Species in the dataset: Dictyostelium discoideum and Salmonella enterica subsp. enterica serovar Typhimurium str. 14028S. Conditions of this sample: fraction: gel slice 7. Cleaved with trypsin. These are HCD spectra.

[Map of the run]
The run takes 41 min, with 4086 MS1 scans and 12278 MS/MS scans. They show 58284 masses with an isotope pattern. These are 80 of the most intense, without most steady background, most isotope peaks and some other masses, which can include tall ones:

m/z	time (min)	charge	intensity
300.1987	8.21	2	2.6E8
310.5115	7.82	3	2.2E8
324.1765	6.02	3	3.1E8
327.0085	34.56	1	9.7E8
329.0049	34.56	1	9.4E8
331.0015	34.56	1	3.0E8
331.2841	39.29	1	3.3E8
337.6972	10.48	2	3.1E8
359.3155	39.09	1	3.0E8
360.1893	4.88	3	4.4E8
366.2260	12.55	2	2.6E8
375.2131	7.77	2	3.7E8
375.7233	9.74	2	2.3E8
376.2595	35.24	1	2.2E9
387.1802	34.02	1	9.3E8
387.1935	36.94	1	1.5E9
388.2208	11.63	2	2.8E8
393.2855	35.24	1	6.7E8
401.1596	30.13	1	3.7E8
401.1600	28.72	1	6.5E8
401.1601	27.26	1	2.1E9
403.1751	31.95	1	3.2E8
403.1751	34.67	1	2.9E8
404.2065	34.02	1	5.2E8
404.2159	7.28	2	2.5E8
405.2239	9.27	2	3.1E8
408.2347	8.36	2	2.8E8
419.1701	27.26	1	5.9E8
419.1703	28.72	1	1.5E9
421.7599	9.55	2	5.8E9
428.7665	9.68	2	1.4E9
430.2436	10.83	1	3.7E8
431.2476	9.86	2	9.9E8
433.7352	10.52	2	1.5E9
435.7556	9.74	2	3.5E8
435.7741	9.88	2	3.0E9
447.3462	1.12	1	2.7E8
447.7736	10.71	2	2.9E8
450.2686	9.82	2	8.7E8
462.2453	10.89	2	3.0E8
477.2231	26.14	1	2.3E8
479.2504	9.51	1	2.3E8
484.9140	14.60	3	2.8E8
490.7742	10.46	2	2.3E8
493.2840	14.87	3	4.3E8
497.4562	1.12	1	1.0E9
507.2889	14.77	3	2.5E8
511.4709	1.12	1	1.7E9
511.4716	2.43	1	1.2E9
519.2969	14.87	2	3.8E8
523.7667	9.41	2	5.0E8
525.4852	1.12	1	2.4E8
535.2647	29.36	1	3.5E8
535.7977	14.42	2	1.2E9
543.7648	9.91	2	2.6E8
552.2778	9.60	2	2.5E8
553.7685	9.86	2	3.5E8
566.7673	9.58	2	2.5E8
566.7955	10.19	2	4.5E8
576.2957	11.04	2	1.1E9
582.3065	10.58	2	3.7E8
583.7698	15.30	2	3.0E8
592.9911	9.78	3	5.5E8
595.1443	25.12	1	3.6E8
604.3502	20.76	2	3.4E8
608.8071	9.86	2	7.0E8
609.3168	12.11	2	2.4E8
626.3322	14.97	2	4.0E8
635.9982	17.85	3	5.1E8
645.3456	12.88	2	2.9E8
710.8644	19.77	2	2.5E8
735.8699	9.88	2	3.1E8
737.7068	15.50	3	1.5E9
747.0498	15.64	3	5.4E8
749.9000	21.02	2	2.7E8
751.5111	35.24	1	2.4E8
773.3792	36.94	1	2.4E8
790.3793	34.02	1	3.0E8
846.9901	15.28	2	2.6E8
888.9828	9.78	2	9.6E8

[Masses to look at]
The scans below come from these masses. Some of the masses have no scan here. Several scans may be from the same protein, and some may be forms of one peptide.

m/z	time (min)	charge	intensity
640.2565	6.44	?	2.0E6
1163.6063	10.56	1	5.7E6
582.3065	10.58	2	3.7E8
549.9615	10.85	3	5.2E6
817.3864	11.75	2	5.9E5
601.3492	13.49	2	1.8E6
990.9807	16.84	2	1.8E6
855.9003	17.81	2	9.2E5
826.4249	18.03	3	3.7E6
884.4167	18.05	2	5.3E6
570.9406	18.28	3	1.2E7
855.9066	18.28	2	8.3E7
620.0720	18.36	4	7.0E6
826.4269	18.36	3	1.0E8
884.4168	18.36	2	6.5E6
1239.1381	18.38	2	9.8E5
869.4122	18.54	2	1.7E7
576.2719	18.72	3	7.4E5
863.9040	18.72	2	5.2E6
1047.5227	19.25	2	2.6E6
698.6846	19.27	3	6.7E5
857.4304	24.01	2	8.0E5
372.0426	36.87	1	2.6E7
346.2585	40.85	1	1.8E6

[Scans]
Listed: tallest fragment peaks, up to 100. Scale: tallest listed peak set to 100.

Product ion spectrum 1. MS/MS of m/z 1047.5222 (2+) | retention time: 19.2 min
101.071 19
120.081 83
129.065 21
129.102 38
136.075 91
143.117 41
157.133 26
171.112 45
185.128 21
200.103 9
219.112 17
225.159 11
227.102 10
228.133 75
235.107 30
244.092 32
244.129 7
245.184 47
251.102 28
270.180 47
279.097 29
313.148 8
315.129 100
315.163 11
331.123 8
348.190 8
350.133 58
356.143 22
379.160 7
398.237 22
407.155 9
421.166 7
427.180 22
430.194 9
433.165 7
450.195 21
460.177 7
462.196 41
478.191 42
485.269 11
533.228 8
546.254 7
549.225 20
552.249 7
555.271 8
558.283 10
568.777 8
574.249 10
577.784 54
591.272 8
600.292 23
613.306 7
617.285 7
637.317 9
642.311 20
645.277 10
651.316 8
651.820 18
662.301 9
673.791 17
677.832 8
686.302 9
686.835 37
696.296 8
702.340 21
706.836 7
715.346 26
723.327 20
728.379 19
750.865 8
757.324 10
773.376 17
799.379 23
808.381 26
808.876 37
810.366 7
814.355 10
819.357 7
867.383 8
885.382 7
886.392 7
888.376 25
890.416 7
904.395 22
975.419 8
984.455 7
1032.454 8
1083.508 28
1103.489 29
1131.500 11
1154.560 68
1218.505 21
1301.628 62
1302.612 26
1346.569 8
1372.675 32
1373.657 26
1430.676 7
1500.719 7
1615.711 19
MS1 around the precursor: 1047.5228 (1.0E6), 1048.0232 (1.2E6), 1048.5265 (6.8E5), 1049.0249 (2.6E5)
Labelled peaks: 245.184: y2 | 171.112: b2 | 270.180: b3 | 398.237: b4 | 485.269: b5 | 600.292: b6 | 1154.560: b11 | 577.784: b11^2 | 1301.628: b12 | 651.316: b12^2 | 1372.675: b13 | 686.835: b13^2 | 715.346: b14^2 | 1500.719: b15 | 750.865: b15^2 | 808.381: b16^2 | 568.777: b11-H2O^2 | 642.311: b12-H2O^2 | 677.832: b13-H2O^2 | 706.836: b14-NH3^2 | 799.379: b16-H2O^2 | 143.117: a2 | 200.103: int. AGA | 244.092: int. GAD | 315.129: int. AGAD | 315.163: int. VQS | 331.123: int. QSD | 348.190: int. YAL | 350.133: int. ADY | 356.143: int. PEE | 407.155: int. GADY | 421.166: int. ADYA | 427.180: int. PEEA | 574.249: int. PEEAF | 101.071: imm. Q | 120.081: imm. F | 136.075: imm. Y | 808.876: b16^2 iso1
Peptide call: GIVQSDKPEEAFAGADYALL
Confidence: 99%
Other candidates: none found
Protein: Probable malate dehydrogenase 2, mitochondrial (mdhB, Q54D04)

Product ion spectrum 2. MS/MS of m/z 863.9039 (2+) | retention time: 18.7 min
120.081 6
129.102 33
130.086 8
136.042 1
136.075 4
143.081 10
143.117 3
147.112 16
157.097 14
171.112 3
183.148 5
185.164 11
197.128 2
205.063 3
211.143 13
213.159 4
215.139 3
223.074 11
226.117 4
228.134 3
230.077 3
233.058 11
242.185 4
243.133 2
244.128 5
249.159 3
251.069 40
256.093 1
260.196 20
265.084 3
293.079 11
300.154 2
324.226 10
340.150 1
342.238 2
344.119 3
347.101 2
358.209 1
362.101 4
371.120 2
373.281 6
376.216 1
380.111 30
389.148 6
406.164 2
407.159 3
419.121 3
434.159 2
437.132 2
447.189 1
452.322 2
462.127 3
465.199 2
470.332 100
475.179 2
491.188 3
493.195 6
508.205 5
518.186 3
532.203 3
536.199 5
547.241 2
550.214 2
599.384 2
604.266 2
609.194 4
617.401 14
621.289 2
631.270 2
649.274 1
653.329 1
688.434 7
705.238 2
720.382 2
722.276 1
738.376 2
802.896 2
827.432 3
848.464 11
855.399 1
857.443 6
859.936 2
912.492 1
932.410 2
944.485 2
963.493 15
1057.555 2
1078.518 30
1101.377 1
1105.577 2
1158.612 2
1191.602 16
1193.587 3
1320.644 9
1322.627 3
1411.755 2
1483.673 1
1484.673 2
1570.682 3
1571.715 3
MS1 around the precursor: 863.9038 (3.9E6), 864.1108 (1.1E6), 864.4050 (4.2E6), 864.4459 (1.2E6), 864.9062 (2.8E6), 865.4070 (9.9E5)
Labelled peaks: 147.112: y1 | 260.196: y2 | 373.281: y3 | 470.332: y4 | 617.401: y5 | 688.434: y6 | 848.464: y7 | 963.493: y8 | 1078.518: y9 | 1191.602: y10 | 1320.644: y11 | 1483.673: y12 | 157.097: b2 | 244.128: b3 | 407.159: b4 | 536.199: b5 | 130.086: y1-NH3 | 242.185: y2-H2O | 452.322: y4-H2O | 226.117: b3-H2O | 389.148: b4-H2O | 518.186: b5-H2O | 631.270: b6-H2O | 129.102: a2 | 508.205: a5 | 183.148: int. PL-CO | 211.143: int. PL | 215.139: int. EL-CO | 223.074: int. SM(diox)-CO | 233.058: int. SM(diox)-H2O | 243.133: int. EL | 251.069: int. SM(diox) | 265.084: int. M(diox)E-CO | 293.079: int. M(diox)E | 324.226: int. PLL | 347.101: int. DC(cam)A | 358.209: int. FPL | 362.101: int. SM(diox)E-H2O | 380.111: int. SM(diox)E | 406.164: int. M(diox)EL | 462.127: int. DDC(cam)A | 493.195: int. SM(diox)EL | 120.081: imm. F | 1484.673: y12 iso1
Peptide call: GVSM(diox)ELDDC(cam)AFPLLK
Confidence: 90%
Other candidates: none found
Protein: Probable malate dehydrogenase 2, mitochondrial (mdhB, Q54D04)

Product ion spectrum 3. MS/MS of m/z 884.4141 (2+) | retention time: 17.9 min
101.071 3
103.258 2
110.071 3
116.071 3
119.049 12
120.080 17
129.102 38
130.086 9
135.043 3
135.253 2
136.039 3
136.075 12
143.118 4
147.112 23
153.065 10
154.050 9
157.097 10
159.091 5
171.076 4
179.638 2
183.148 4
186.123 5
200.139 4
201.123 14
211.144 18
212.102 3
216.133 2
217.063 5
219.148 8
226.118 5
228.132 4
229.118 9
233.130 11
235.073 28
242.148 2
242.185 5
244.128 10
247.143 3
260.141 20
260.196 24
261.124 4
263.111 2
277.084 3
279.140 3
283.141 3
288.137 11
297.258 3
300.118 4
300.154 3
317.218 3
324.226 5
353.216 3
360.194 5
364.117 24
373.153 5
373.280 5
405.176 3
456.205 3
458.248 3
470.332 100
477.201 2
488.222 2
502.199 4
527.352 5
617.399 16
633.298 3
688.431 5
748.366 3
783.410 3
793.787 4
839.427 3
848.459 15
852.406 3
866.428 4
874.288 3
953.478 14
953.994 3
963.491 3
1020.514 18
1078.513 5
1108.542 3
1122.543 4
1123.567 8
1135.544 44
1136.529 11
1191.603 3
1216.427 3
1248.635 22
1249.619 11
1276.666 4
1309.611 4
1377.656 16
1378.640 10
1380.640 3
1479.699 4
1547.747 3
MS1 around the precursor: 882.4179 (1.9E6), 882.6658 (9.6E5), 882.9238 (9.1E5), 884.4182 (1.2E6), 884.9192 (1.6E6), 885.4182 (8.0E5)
Against scan 2, this peptide measures about 41.02 Da heavier. The peaks in common include scan 2's b3, y1, y2, y3, y4, y5, y6 and y7.
Labelled peaks: 147.112: y1 | 260.196: y2 | 373.280: y3 | 470.332: y4 | 617.399: y5 | 688.431: y6 | 848.459: y7 | 1020.514: y8 | 1135.544: y9 | 1248.635: y10 | 1377.656: y11 | 157.097: b2 | 244.128: b3 | 633.298: b6 | 130.086: y1-NH3 | 242.185: y2-H2O | 226.118: b3-H2O | 373.153: b4-H2O | 456.205: b5-CH4SO | 502.199: b5-H2O | 129.102: a2 | 216.133: a3 | 183.148: int. PL-CO | 201.123: int. LD-CO | 211.144: int. PL | 217.063: int. SM(ox)-H2O | 229.118: int. LD | 235.073: int. SM(ox) | 277.084: int. M(ox)E | 324.226: int. PLL | 364.117: int. SM(ox)E | 477.201: int. SM(ox)EL | 120.080: imm. F
Peptide call: GVSM(ox)ELDD(cam)C(cam)AFPLLK
Confidence: 65%
Other candidates: GVSM(ox)ELD(cam)DC(cam)AFPLLK 5%
Protein: Probable malate dehydrogenase 2, mitochondrial (mdhB, Q54D04), if the peptide is right

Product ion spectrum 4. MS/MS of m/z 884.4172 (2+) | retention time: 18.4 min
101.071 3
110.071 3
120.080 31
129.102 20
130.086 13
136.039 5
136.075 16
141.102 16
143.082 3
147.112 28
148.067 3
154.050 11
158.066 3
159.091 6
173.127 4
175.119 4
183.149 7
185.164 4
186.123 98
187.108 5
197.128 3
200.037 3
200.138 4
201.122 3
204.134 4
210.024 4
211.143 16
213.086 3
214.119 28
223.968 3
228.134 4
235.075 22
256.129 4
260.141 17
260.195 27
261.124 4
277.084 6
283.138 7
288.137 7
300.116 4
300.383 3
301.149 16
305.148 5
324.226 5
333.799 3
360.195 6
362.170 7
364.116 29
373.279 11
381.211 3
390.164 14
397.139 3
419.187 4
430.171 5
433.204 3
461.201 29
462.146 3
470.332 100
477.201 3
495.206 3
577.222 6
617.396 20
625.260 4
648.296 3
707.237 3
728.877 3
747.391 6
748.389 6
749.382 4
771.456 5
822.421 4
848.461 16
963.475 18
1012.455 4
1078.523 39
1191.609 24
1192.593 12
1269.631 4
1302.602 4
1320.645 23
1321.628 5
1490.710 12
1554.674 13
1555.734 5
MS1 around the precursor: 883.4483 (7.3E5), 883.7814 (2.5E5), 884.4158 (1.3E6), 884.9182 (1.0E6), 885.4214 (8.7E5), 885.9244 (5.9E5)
Against scan 2, the neutral mass is about 41.03 Da heavier. Shared peaks include scan 2's y2, y3, y4, y5, y7, y9, y10 and y11. Shifted by that mass: scan 2's b5 to 577.222.
Labelled peaks: 147.112: y1 | 260.195: y2 | 373.279: y3 | 470.332: y4 | 617.396: y5 | 848.461: y7 | 1078.523: y9 | 1191.609: y10 | 1320.645: y11 | 214.119: b2 | 301.149: b3 | 577.222: b5 | 129.102: y1-H2O | 130.086: y1-NH3 | 1490.710: y13-CH4SO | 283.138: b3-H2O | 430.171: b4-H2O | 186.123: a2 | 183.149: int. PL-CO | 187.108: int. VS | 211.143: int. PL | 235.075: int. SM(ox) | 277.084: int. M(ox)E | 324.226: int. PLL | 364.116: int. SM(ox)E | 477.201: int. SM(ox)EL | 120.080: imm. F
Peptide call: (cam)-GVSM(ox)ELDDC(cam)AFPLLK
Confidence: 70%
Other candidates: none found
Protein: Probable malate dehydrogenase 2, mitochondrial (mdhB, Q54D04), if the peptide is right

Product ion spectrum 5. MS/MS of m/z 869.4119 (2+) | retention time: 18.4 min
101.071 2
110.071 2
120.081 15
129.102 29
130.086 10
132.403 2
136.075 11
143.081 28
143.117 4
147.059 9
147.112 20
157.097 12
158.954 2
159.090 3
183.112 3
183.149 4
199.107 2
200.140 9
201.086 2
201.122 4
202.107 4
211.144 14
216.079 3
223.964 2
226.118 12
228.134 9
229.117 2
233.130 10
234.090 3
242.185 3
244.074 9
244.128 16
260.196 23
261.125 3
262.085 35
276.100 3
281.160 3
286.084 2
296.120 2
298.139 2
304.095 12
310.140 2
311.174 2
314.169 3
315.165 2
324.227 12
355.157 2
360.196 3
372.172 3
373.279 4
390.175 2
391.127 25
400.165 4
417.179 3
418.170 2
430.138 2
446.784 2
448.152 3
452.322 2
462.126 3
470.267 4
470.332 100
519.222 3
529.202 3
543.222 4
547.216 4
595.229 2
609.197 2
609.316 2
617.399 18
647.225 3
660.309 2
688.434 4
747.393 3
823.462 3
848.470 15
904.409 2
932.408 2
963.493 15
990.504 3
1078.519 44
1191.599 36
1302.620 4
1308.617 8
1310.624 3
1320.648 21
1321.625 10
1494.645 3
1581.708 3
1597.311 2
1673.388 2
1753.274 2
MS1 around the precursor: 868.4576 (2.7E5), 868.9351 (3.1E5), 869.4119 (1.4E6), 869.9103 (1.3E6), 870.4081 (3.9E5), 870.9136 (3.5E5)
Labelled peaks: none
Peptide call: not identified

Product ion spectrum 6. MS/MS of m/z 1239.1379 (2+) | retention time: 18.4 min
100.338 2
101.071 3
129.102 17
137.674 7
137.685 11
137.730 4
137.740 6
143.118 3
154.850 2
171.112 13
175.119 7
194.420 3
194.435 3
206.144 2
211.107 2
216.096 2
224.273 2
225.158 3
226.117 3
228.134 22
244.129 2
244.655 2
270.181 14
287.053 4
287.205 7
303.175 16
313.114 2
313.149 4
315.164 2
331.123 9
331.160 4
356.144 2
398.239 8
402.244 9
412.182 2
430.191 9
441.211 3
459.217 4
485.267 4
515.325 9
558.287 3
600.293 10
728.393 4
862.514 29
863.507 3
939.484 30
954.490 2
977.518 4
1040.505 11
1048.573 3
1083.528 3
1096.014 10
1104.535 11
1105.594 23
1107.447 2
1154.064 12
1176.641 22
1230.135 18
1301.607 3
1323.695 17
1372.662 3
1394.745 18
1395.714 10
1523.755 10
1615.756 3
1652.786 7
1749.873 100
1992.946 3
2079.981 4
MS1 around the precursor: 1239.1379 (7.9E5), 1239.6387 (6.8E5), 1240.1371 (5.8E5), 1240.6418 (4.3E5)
Compared with scan 1, the neutral mass is about 383.23 Da heavier. The peaks in common include scan 1's b2, b3, b4, b5, b6, b12 and b13.
Labelled peaks: 175.119: y1 | 303.175: y3 | 402.244: y4 | 515.325: y5 | 862.514: y8 | 977.518: y9 | 1048.573: y10 | 1105.594: y11 | 1176.641: y12 | 1323.695: y13 | 1394.745: y14 | 1523.755: y15 | 1749.873: y17 | 939.484: y18^2 | 1040.505: y20^2 | 1104.535: y21^2 | 1154.064: y22^2 | 171.112: b2 | 270.181: b3 | 398.239: b4 | 485.267: b5 | 600.293: b6 | 728.393: b7 | 954.490: b9 | 1083.528: b10 | 1301.607: b12 | 1372.662: b13 | 1615.756: b16 | 1096.014: y21-NH3^2 | 143.118: a2 | 1230.135: parent-H2O^2 | 216.096: int. QS | 228.134: int. VQ | 244.129: int. DK | 313.114: int. QSD-H2O | 313.149: int. SDK-H2O | 315.164: int. VQS | 331.123: int. QSD | 331.160: int. SDK | 356.144: int. PEE | 430.191: int. VQSD | 459.217: int. QSDK | 101.071: imm. Q
Peptide call: GIVQSDKPEEAFAGADYALLVGAR
Confidence: 99%
Other candidates: none found
Protein: Probable malate dehydrogenase 2, mitochondrial (mdhB, Q54D04)

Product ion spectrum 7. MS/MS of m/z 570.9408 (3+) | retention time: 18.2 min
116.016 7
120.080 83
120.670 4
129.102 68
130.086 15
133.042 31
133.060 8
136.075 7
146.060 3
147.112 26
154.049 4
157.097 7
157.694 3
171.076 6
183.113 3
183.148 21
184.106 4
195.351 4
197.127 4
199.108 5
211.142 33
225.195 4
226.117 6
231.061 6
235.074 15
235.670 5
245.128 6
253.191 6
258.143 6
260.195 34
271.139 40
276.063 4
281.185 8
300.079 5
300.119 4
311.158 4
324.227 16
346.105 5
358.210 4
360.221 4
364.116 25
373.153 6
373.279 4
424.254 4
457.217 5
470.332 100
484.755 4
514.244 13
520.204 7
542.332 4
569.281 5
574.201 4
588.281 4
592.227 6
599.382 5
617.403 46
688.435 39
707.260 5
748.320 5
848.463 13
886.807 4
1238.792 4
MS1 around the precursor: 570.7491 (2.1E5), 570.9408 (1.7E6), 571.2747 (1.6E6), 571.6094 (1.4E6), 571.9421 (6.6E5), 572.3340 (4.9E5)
Against scan 2, the neutral mass is about 15.99 Da lighter. Shared peaks include that scan's b2, y1, y2, y3, y4, y5, y6 and y7. Shifted by that mass: that scan's b5 to 520.204.
Labelled peaks: 147.112: y1 | 260.195: y2 | 373.279: y3 | 470.332: y4 | 235.670: y4^2 | 617.403: y5 | 688.435: y6 | 848.463: y7 | 157.097: b2 | 520.204: b5 | 748.320: b7 | 130.086: y1-NH3 | 226.117: b3-H2O | 373.153: b4-H2O | 129.102: a2 | 183.148: int. PL-CO | 211.142: int. PL | 231.061: int. DD | 235.074: int. SM(ox) | 245.128: int. FP | 276.063: int. DC(cam) | 324.227: int. PLL | 346.105: int. SM(ox)E-H2O | 358.210: int. FPL | 364.116: int. SM(ox)E | 120.080: imm. F | 133.042: imm. C(cam)
Peptide call: GVSM(ox)ELDDC(cam)AFPLLK
Confidence: 99%
Other candidates: none found
Protein: Probable malate dehydrogenase 2, mitochondrial (mdhB, Q54D04)

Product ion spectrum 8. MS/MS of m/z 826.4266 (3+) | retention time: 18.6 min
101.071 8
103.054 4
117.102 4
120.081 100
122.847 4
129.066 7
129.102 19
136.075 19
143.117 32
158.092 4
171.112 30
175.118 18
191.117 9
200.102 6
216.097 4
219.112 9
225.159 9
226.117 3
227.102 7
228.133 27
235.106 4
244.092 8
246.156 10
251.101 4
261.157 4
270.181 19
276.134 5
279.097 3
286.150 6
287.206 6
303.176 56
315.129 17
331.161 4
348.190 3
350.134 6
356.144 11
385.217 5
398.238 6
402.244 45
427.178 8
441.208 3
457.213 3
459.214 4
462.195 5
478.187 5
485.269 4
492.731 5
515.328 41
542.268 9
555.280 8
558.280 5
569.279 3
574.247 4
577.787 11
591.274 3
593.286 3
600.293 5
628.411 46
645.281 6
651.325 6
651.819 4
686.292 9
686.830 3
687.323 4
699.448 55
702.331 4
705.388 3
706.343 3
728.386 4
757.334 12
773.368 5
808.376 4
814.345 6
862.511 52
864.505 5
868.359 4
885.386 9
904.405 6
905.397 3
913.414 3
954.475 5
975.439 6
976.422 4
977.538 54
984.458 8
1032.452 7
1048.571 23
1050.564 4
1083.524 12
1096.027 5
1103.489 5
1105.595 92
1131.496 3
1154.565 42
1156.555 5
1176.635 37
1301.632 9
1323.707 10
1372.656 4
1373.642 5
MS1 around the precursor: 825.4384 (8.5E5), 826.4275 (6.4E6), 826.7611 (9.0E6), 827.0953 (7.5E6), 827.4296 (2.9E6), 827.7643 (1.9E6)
Same neutral mass as scan 6, in a different charge state and at about the same time. Shared peaks include that scan's y4, y5, y8, y9, y10, y11, y12 and y13.
Labelled peaks: 175.118: y1 | 246.156: y2 | 303.176: y3 | 402.244: y4 | 515.328: y5 | 628.411: y6 | 699.448: y7 | 862.511: y8 | 977.538: y9 | 1048.571: y10 | 1105.595: y11 | 1176.635: y12 | 1323.707: y13 | 171.112: b2 | 270.181: b3 | 398.238: b4 | 485.269: b5 | 600.293: b6 | 728.386: b7 | 954.475: b9 | 1083.524: b10 | 542.268: b10^2 | 1154.565: b11 | 577.787: b11^2 | 1301.632: b12 | 651.325: b12^2 | 1372.656: b13 | 686.830: b13^2 | 808.376: b16^2 | 158.092: y1-NH3 | 286.150: y3-NH3 | 385.217: y4-NH3 | 1096.027: y21-NH3^2 | 569.279: b11-NH3^2 | 706.343: b14-H2O^2 | 143.117: a2 | 129.066: int. AG | 191.117: int. AF-CO | 200.102: int. AGA | 216.097: int. QS | 219.112: int. AF | 227.102: int. PE | 228.133: int. VQ | 235.106: int. YA | 244.092: int. GAD | 251.101: int. DY-CO | 276.134: int. FAG | 279.097: int. DY | 315.129: int. AGAD | 331.161: int. SDK | 348.190: int. YAL | 350.134: int. ADY | 356.144: int. PEE | 427.178: int. PEEA | 574.247: int. PEEAF | 645.281: int. PEEAFA | 101.071: imm. Q | 120.081: imm. F | 136.075: imm. Y
Peptide call: GIVQSDKPEEAFAGADYALLVGAR
Confidence: 99%
Other candidates: none found
Protein: Probable malate dehydrogenase 2, mitochondrial (mdhB, Q54D04)

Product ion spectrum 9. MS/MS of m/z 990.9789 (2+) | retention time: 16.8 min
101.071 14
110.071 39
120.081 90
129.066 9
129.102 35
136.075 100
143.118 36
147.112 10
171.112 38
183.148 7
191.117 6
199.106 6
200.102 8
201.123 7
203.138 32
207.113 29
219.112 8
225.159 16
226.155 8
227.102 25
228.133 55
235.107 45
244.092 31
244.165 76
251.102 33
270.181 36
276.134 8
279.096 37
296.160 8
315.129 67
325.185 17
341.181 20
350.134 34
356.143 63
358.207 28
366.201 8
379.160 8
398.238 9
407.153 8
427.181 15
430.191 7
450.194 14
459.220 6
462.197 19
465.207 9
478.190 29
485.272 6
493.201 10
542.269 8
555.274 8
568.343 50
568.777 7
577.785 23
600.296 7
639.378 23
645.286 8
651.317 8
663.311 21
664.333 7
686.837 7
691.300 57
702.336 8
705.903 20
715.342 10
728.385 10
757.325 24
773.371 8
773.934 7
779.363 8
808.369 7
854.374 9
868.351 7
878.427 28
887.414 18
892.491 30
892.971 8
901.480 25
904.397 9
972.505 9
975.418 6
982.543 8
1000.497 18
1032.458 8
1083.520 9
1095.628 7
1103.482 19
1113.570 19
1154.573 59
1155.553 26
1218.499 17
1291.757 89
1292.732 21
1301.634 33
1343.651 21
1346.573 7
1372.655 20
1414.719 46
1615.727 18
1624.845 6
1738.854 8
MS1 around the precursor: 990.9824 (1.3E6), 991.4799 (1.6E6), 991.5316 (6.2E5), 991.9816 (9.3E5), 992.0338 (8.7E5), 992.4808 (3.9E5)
Against scan 1, the neutral mass is about 113.09 Da lighter. Recurring here: that scan's b11, b11^2, b12, b12^2, b13, b13^2, b14^2 and b16^2.
Labelled peaks: 203.138: y2 | 366.201: y3 | 171.112: b2 | 270.181: b3 | 398.238: b4 | 485.272: b5 | 600.296: b6 | 728.385: b7 | 1083.520: b10 | 542.269: b10^2 | 1154.573: b11 | 577.785: b11^2 | 1301.634: b12 | 651.317: b12^2 | 1372.655: b13 | 686.837: b13^2 | 715.342: b14^2 | 808.369: b16^2 | 568.777: b11-H2O^2 | 143.118: a2 | 200.102: int. AGA | 244.092: int. GAD | 276.134: int. FAG | 315.129: int. AGAD | 341.181: int. DKP | 350.134: int. ADY | 356.143: int. PEE | 407.153: int. GADY | 427.181: int. PEEA | 430.191: int. VQSD | 459.220: int. QSDK | 645.286: int. PEEAFA | 101.071: imm. Q | 120.081: imm. F | 136.075: imm. Y
Peptide call: GIVQSDKPEEAFAGADYAL
Confidence: 99%
Other candidates: none found
Protein: Probable malate dehydrogenase 2, mitochondrial (mdhB, Q54D04)

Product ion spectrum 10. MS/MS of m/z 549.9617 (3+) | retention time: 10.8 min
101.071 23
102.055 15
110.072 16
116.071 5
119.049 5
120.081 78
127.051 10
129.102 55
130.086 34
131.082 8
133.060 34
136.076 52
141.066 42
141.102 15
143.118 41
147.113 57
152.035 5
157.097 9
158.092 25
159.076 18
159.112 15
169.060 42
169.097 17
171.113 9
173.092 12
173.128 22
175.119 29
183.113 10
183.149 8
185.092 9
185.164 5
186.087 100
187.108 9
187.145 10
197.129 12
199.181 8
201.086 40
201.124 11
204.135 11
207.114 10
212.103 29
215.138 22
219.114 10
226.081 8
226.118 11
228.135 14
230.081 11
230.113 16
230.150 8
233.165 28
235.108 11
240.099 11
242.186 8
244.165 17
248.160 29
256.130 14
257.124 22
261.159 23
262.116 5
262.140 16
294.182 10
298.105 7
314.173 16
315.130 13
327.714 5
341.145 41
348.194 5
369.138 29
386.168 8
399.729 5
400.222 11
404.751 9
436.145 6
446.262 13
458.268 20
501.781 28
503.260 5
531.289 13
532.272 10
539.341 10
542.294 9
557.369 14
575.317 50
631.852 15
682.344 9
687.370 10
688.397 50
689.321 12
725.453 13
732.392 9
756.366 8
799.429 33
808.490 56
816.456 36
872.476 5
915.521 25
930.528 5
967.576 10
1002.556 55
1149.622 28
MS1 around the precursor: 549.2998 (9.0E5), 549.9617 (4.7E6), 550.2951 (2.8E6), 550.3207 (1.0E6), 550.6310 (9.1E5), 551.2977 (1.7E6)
Labelled peaks: 147.113: y1 | 262.140: y2 | 446.262: y4 | 688.397: y6 | 816.456: y7 | 915.521: y8 | 458.268: y8^2 | 1002.556: y9 | 501.781: y9^2 | 1149.622: y10 | 575.317: y10^2 | 631.852: y11^2 | 186.087: b2 | 257.124: b3 | 386.168: b4 | 129.102: y1-H2O | 130.086: y1-NH3 | 799.429: y7-NH3 | 399.729: y7-H2O^2 | 400.222: y7-NH3^2 | 687.370: y12-H2O^2 | 169.060: b2-NH3 | 240.099: b3-NH3 | 369.138: b4-NH3 | 158.092: a2 | 159.112: int. SV-CO | 169.097: int. SV-H2O | 173.092: int. AE-CO | 187.108: int. SV | 201.086: int. AE | 207.114: int. FS-CO | 228.135: int. VQ | 233.165: int. IF-CO | 235.108: int. FS | 261.159: int. IF | 314.173: int. AEI | 315.130: int. NAE | 348.194: int. IFS | 101.071: imm. Q | 102.055: imm. E | 120.081: imm. F
Peptide call: ANAEIFSVQGK(cam)ALDK
Confidence: 70%
Other candidates: none found
Protein: Probable malate dehydrogenase 2, mitochondrial (mdhB, Q54D04), if the peptide is right

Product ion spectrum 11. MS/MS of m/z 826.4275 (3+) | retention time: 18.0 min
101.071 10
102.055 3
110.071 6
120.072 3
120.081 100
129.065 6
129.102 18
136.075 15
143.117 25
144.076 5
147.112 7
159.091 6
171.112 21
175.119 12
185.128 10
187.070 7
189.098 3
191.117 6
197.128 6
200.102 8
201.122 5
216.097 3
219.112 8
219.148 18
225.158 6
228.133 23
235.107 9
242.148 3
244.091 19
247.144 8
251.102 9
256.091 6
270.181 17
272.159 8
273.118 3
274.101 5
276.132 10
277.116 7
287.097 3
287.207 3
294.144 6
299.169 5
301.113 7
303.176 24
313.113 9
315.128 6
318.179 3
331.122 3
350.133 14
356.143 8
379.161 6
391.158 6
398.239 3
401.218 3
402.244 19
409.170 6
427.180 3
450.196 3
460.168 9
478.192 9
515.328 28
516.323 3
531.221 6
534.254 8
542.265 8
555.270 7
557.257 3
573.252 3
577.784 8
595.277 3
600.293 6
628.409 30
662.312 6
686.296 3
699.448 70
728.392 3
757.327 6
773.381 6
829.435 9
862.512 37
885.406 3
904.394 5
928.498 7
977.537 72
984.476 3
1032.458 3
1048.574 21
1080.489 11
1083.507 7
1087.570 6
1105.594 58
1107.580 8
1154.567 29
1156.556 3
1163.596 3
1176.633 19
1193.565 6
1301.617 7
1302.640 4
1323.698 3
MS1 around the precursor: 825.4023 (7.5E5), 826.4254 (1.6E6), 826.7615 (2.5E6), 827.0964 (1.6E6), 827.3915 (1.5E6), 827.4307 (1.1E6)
Same neutral mass as scan 6, at another charge and at about the same time. The peaks in common include that scan's y4, y5, y8, y9, y10, y11, y12 and y13.
Labelled peaks: 175.119: y1 | 303.176: y3 | 402.244: y4 | 515.328: y5 | 628.409: y6 | 699.448: y7 | 862.512: y8 | 977.537: y9 | 1048.574: y10 | 1105.594: y11 | 1176.633: y12 | 1323.698: y13 | 171.112: b2 | 270.181: b3 | 398.239: b4 | 600.293: b6 | 728.392: b7 | 542.265: b10^2 | 1154.567: b11 | 577.784: b11^2 | 1301.617: b12 | 1087.570: y11-H2O | 143.117: a2 | 129.065: int. AG | 185.128: int. AL | 187.070: int. AD | 191.117: int. AF-CO | 200.102: int. AGA | 216.097: int. QS | 219.112: int. AF | 228.133: int. VQ | 235.107: int. YA | 244.091: int. GAD | 276.132: int. FAG | 313.113: int. QSD-H2O | 315.128: int. AGAD | 331.122: int. QSD | 350.133: int. ADY | 356.143: int. PEE | 427.180: int. PEEA | 101.071: imm. Q | 102.055: imm. E | 120.081: imm. F | 136.075: imm. Y
Peptide call: GIVQSDKPEEAFAGADYALLVGAR
Confidence: 99%
Other candidates: none found
Protein: Probable malate dehydrogenase 2, mitochondrial (mdhB, Q54D04)

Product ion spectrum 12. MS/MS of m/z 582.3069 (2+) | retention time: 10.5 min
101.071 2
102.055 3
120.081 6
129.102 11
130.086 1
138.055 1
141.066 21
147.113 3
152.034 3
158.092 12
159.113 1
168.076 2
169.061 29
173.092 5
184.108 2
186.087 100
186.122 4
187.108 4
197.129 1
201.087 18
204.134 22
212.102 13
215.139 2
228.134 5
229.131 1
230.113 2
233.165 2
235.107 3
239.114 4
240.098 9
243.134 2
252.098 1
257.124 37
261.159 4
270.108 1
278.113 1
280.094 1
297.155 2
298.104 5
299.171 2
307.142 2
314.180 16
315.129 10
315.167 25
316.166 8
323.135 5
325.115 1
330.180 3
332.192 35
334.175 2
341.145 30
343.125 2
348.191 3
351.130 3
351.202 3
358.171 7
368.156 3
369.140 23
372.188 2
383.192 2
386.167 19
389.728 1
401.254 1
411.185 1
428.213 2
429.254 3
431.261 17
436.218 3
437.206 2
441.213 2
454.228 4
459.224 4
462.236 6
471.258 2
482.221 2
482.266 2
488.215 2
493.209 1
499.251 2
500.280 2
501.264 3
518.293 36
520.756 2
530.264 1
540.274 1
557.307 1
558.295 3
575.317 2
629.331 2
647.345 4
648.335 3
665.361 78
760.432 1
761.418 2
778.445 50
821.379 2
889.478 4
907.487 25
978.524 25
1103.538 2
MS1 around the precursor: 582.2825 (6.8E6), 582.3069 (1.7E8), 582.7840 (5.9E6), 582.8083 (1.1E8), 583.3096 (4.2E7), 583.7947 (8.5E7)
Labelled peaks: 147.113: y1 | 204.134: y2 | 332.192: y3 | 431.261: y4 | 518.293: y5 | 665.361: y6 | 778.445: y7 | 389.728: y7^2 | 907.487: y8 | 978.524: y9 | 186.087: b2 | 257.124: b3 | 386.167: b4 | 499.251: b5 | 129.102: y1-H2O | 130.086: y1-NH3 | 186.122: y2-H2O | 187.108: y2-NH3 | 314.180: y3-H2O | 315.167: y3-NH3 | 500.280: y5-H2O | 501.264: y5-NH3 | 647.345: y6-H2O | 648.335: y6-NH3 | 760.432: y7-H2O | 761.418: y7-NH3 | 889.478: y8-H2O | 168.076: b2-H2O | 169.061: b2-NH3 | 239.114: b3-H2O | 240.098: b3-NH3 | 368.156: b4-H2O | 369.140: b4-NH3 | 482.221: b5-NH3 | 158.092: a2 | 229.131: a3 | 358.171: a4 | 471.258: a5 | 173.092: int. AE-CO | 201.087: int. AE | 215.139: int. EI-CO | 228.134: int. VQ | 233.165: int. IF-CO | 235.107: int. FS | 243.134: int. EI | 261.159: int. IF | 315.129: int. NAE | 316.166: int. FSV-H2O | 330.180: int. IFS-H2O | 334.175: int. FSV | 348.191: int. IFS | 372.188: int. SVQG | 428.213: int. NAEI | 462.236: int. FSVQ | 101.071: imm. Q | 102.055: imm. E | 120.081: imm. F
Peptide call: ANAEIFSVQGK
Confidence: 99%
Other candidates: none found
Protein: Probable malate dehydrogenase 2, mitochondrial (mdhB, Q54D04)

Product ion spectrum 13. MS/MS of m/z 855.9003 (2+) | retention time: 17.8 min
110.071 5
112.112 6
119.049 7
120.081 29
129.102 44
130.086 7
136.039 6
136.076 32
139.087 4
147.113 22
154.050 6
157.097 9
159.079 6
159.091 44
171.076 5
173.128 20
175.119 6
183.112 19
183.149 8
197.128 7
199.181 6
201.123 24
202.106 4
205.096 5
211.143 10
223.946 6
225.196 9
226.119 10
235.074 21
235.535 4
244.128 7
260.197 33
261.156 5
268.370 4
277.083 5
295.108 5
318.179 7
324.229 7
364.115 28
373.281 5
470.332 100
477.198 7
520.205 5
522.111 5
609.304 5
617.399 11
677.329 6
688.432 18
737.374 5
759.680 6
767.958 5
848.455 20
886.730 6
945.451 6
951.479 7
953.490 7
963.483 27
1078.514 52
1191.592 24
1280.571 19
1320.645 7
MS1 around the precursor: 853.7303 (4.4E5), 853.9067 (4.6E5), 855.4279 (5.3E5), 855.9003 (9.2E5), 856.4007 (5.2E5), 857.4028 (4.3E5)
The same neutral mass as scan 7, at another charge and at about the same time. Recurring here: scan 7's b5, y1, y2, y3, y4, y5, y6 and y7.
Labelled peaks: 147.113: y1 | 260.197: y2 | 373.281: y3 | 470.332: y4 | 617.399: y5 | 688.432: y6 | 848.455: y7 | 963.483: y8 | 1078.514: y9 | 1191.592: y10 | 1320.645: y11 | 157.097: b2 | 244.128: b3 | 520.205: b5 | 130.086: y1-NH3 | 139.087: b2-H2O | 226.119: b3-H2O | 129.102: a2 | 183.149: int. PL-CO | 211.143: int. PL | 235.074: int. SM(ox) | 277.083: int. M(ox)E | 324.229: int. PLL | 364.115: int. SM(ox)E | 477.198: int. SM(ox)EL | 120.081: imm. F
Peptide call: GVSM(ox)ELDDC(cam)AFPLLK
Confidence: 90%
Other candidates: none found
Protein: Probable malate dehydrogenase 2, mitochondrial (mdhB, Q54D04)

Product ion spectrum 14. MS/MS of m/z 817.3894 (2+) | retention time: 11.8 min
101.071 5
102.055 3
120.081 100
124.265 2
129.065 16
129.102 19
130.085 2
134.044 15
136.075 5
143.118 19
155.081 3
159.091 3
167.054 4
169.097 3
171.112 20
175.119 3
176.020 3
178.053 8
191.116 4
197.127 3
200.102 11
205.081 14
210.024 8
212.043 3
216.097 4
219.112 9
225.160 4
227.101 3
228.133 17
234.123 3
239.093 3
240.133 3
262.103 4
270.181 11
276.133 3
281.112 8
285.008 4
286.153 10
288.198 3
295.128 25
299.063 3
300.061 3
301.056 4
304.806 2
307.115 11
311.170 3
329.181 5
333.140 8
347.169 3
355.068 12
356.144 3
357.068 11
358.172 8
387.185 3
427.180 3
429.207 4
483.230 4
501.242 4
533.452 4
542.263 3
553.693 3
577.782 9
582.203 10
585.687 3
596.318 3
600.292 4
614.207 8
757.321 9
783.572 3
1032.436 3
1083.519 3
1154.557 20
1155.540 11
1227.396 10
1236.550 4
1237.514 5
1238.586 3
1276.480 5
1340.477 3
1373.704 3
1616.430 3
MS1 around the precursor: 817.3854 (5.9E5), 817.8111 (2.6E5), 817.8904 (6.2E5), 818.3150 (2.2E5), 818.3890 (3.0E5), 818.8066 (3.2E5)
Against scan 9, the neutral mass is about 347.18 Da lighter. Shared peaks include that scan's b2, b3, b6, b10, b10^2, b11 and b11^2.
Labelled peaks: 134.044: y1 | 205.081: y2 | 262.103: y3 | 333.140: y4 | 1236.550: y12 | 171.112: b2 | 270.181: b3 | 600.292: b6 | 1083.519: b10 | 542.263: b10^2 | 1154.557: b11 | 577.782: b11^2 | 143.118: a2 | 200.102: int. AGA | 276.133: int. FAG | 347.169: int. AFAG | 356.144: int. PEE | 427.180: int. PEEA | 101.071: imm. Q | 102.055: imm. E | 120.081: imm. F
Peptide call: GIVQSDKPEEAFAGAD
Confidence: 99%
Other candidates: none found
Protein: Probable malate dehydrogenase 2, mitochondrial (mdhB, Q54D04)

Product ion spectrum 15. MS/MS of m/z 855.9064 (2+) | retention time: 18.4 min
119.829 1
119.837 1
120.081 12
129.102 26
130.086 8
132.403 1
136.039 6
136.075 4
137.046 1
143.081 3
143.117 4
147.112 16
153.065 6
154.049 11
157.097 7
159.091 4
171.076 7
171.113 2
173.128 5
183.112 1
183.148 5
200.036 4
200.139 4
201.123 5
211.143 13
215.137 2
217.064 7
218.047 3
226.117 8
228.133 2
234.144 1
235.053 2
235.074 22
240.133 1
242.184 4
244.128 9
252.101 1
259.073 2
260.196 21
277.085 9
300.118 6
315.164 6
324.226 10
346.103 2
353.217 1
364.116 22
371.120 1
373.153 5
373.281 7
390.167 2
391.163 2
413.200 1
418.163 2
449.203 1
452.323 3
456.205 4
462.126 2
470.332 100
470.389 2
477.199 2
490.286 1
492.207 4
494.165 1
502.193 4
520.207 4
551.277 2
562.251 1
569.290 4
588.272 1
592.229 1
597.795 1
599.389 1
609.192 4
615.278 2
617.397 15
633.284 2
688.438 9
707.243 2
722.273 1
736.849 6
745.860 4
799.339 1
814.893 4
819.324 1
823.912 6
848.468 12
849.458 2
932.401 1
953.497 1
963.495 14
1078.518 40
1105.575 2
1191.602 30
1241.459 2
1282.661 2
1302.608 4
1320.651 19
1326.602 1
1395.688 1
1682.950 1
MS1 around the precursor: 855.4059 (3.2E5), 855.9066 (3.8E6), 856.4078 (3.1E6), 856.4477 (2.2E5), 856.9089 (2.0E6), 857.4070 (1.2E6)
The same neutral mass as scan 7, in a different charge state and at about the same time. Recurring here: that scan's b5, y1, y2, y3, y4, y5, y6 and y7.
Labelled peaks: 147.112: y1 | 260.196: y2 | 373.281: y3 | 470.332: y4 | 617.397: y5 | 688.438: y6 | 848.468: y7 | 963.495: y8 | 1078.518: y9 | 1191.602: y10 | 1320.651: y11 | 157.097: b2 | 244.128: b3 | 391.163: b4 | 520.207: b5 | 633.284: b6 | 130.086: y1-NH3 | 242.184: y2-H2O | 452.323: y4-H2O | 226.117: b3-H2O | 373.153: b4-H2O | 456.205: b5-CH4SO | 502.193: b5-H2O | 569.290: b6-CH4SO | 615.278: b6-H2O | 799.339: b8-CH4SO | 129.102: a2 | 183.148: int. PL-CO | 211.143: int. PL | 217.064: int. SM(ox)-H2O | 235.074: int. SM(ox) | 259.073: int. M(ox)E-H2O | 277.085: int. M(ox)E | 324.226: int. PLL | 346.103: int. SM(ox)E-H2O | 364.116: int. SM(ox)E | 390.167: int. M(ox)EL | 462.126: int. DDC(cam)A | 477.199: int. SM(ox)EL | 120.081: imm. F
Peptide call: GVSM(ox)ELDDC(cam)AFPLLK
Confidence: 99%
Other candidates: none found
Protein: Probable malate dehydrogenase 2, mitochondrial (mdhB, Q54D04)

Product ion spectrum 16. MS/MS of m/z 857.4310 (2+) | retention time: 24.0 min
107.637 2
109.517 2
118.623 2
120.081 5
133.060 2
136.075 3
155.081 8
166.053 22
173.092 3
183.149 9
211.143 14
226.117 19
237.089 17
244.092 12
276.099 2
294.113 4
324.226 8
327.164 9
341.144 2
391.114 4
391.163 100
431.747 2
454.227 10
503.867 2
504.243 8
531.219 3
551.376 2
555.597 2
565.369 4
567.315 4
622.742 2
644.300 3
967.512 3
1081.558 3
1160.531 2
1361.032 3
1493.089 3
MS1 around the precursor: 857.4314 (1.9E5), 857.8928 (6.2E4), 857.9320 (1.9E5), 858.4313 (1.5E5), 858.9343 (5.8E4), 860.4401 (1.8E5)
Labelled peaks: 166.053: y1 | 237.089: y2 | 294.113: y3 | 391.163: y4 | 504.243: y5 | 244.092: b2 | 341.144: b3 | 454.227: b4 | 567.315: b5 | 1081.558: b9 | 173.092: y2-CH4SO | 276.099: y3-H2O | 327.164: y4-CH4SO | 155.081: int. PG | 183.149: int. PI-CO | 211.143: int. PI | 226.117: int. QP | 324.226: int. PII | 531.219: int. QC(cam)LE | 565.369: int. PIILQ
Peptide call: DQPIILQC(cam)LELPGAM(ox)
Confidence: 99%
Other candidates: none found
Protein: Probable malate dehydrogenase 2, mitochondrial (mdhB, Q54D04)

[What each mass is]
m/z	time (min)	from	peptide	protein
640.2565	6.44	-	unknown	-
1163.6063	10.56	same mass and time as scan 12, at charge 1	ANAEIFSVQGK	mdhB
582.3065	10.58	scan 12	ANAEIFSVQGK	mdhB
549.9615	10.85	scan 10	ANAEIFSVQGK(cam)ALDK (uncertain)	mdhB, if the peptide is right
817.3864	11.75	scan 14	GIVQSDKPEEAFAGAD	mdhB
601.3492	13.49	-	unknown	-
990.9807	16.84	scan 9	GIVQSDKPEEAFAGADYAL	mdhB
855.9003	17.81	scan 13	GVSM(ox)ELDDC(cam)AFPLLK	mdhB
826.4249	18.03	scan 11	GIVQSDKPEEAFAGADYALLVGAR	mdhB
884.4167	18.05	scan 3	GVSM(ox)ELDD(cam)C(cam)AFPLLK (uncertain)	mdhB, if the peptide is right
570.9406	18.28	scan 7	GVSM(ox)ELDDC(cam)AFPLLK	mdhB
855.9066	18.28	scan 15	GVSM(ox)ELDDC(cam)AFPLLK	mdhB
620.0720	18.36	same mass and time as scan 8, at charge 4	GIVQSDKPEEAFAGADYALLVGAR	mdhB
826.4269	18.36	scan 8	GIVQSDKPEEAFAGADYALLVGAR	mdhB
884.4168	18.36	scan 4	(cam)-GVSM(ox)ELDDC(cam)AFPLLK (uncertain)	mdhB, if the peptide is right
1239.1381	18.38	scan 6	GIVQSDKPEEAFAGADYALLVGAR	mdhB
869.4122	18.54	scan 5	unknown	-
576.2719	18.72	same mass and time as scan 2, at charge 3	GVSM(diox)ELDDC(cam)AFPLLK	mdhB
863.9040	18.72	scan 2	GVSM(diox)ELDDC(cam)AFPLLK	mdhB
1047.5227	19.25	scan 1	GIVQSDKPEEAFAGADYALL	mdhB
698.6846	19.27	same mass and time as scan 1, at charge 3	GIVQSDKPEEAFAGADYALL	mdhB
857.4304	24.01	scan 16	DQPIILQC(cam)LELPGAM(ox)	mdhB
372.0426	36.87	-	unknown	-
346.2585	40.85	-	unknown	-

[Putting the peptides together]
- Scans 1, 2, 6, 7, 8, 9, 11, 12, 13, 14, 15 and 16: 7 peptides of Probable malate dehydrogenase 2, mitochondrial (mdhB, Q54D04). These scans cover residues 53-67, 72-110 and 124-134 of its 348 residues. Scans 3, 4 and 10 may belong here too.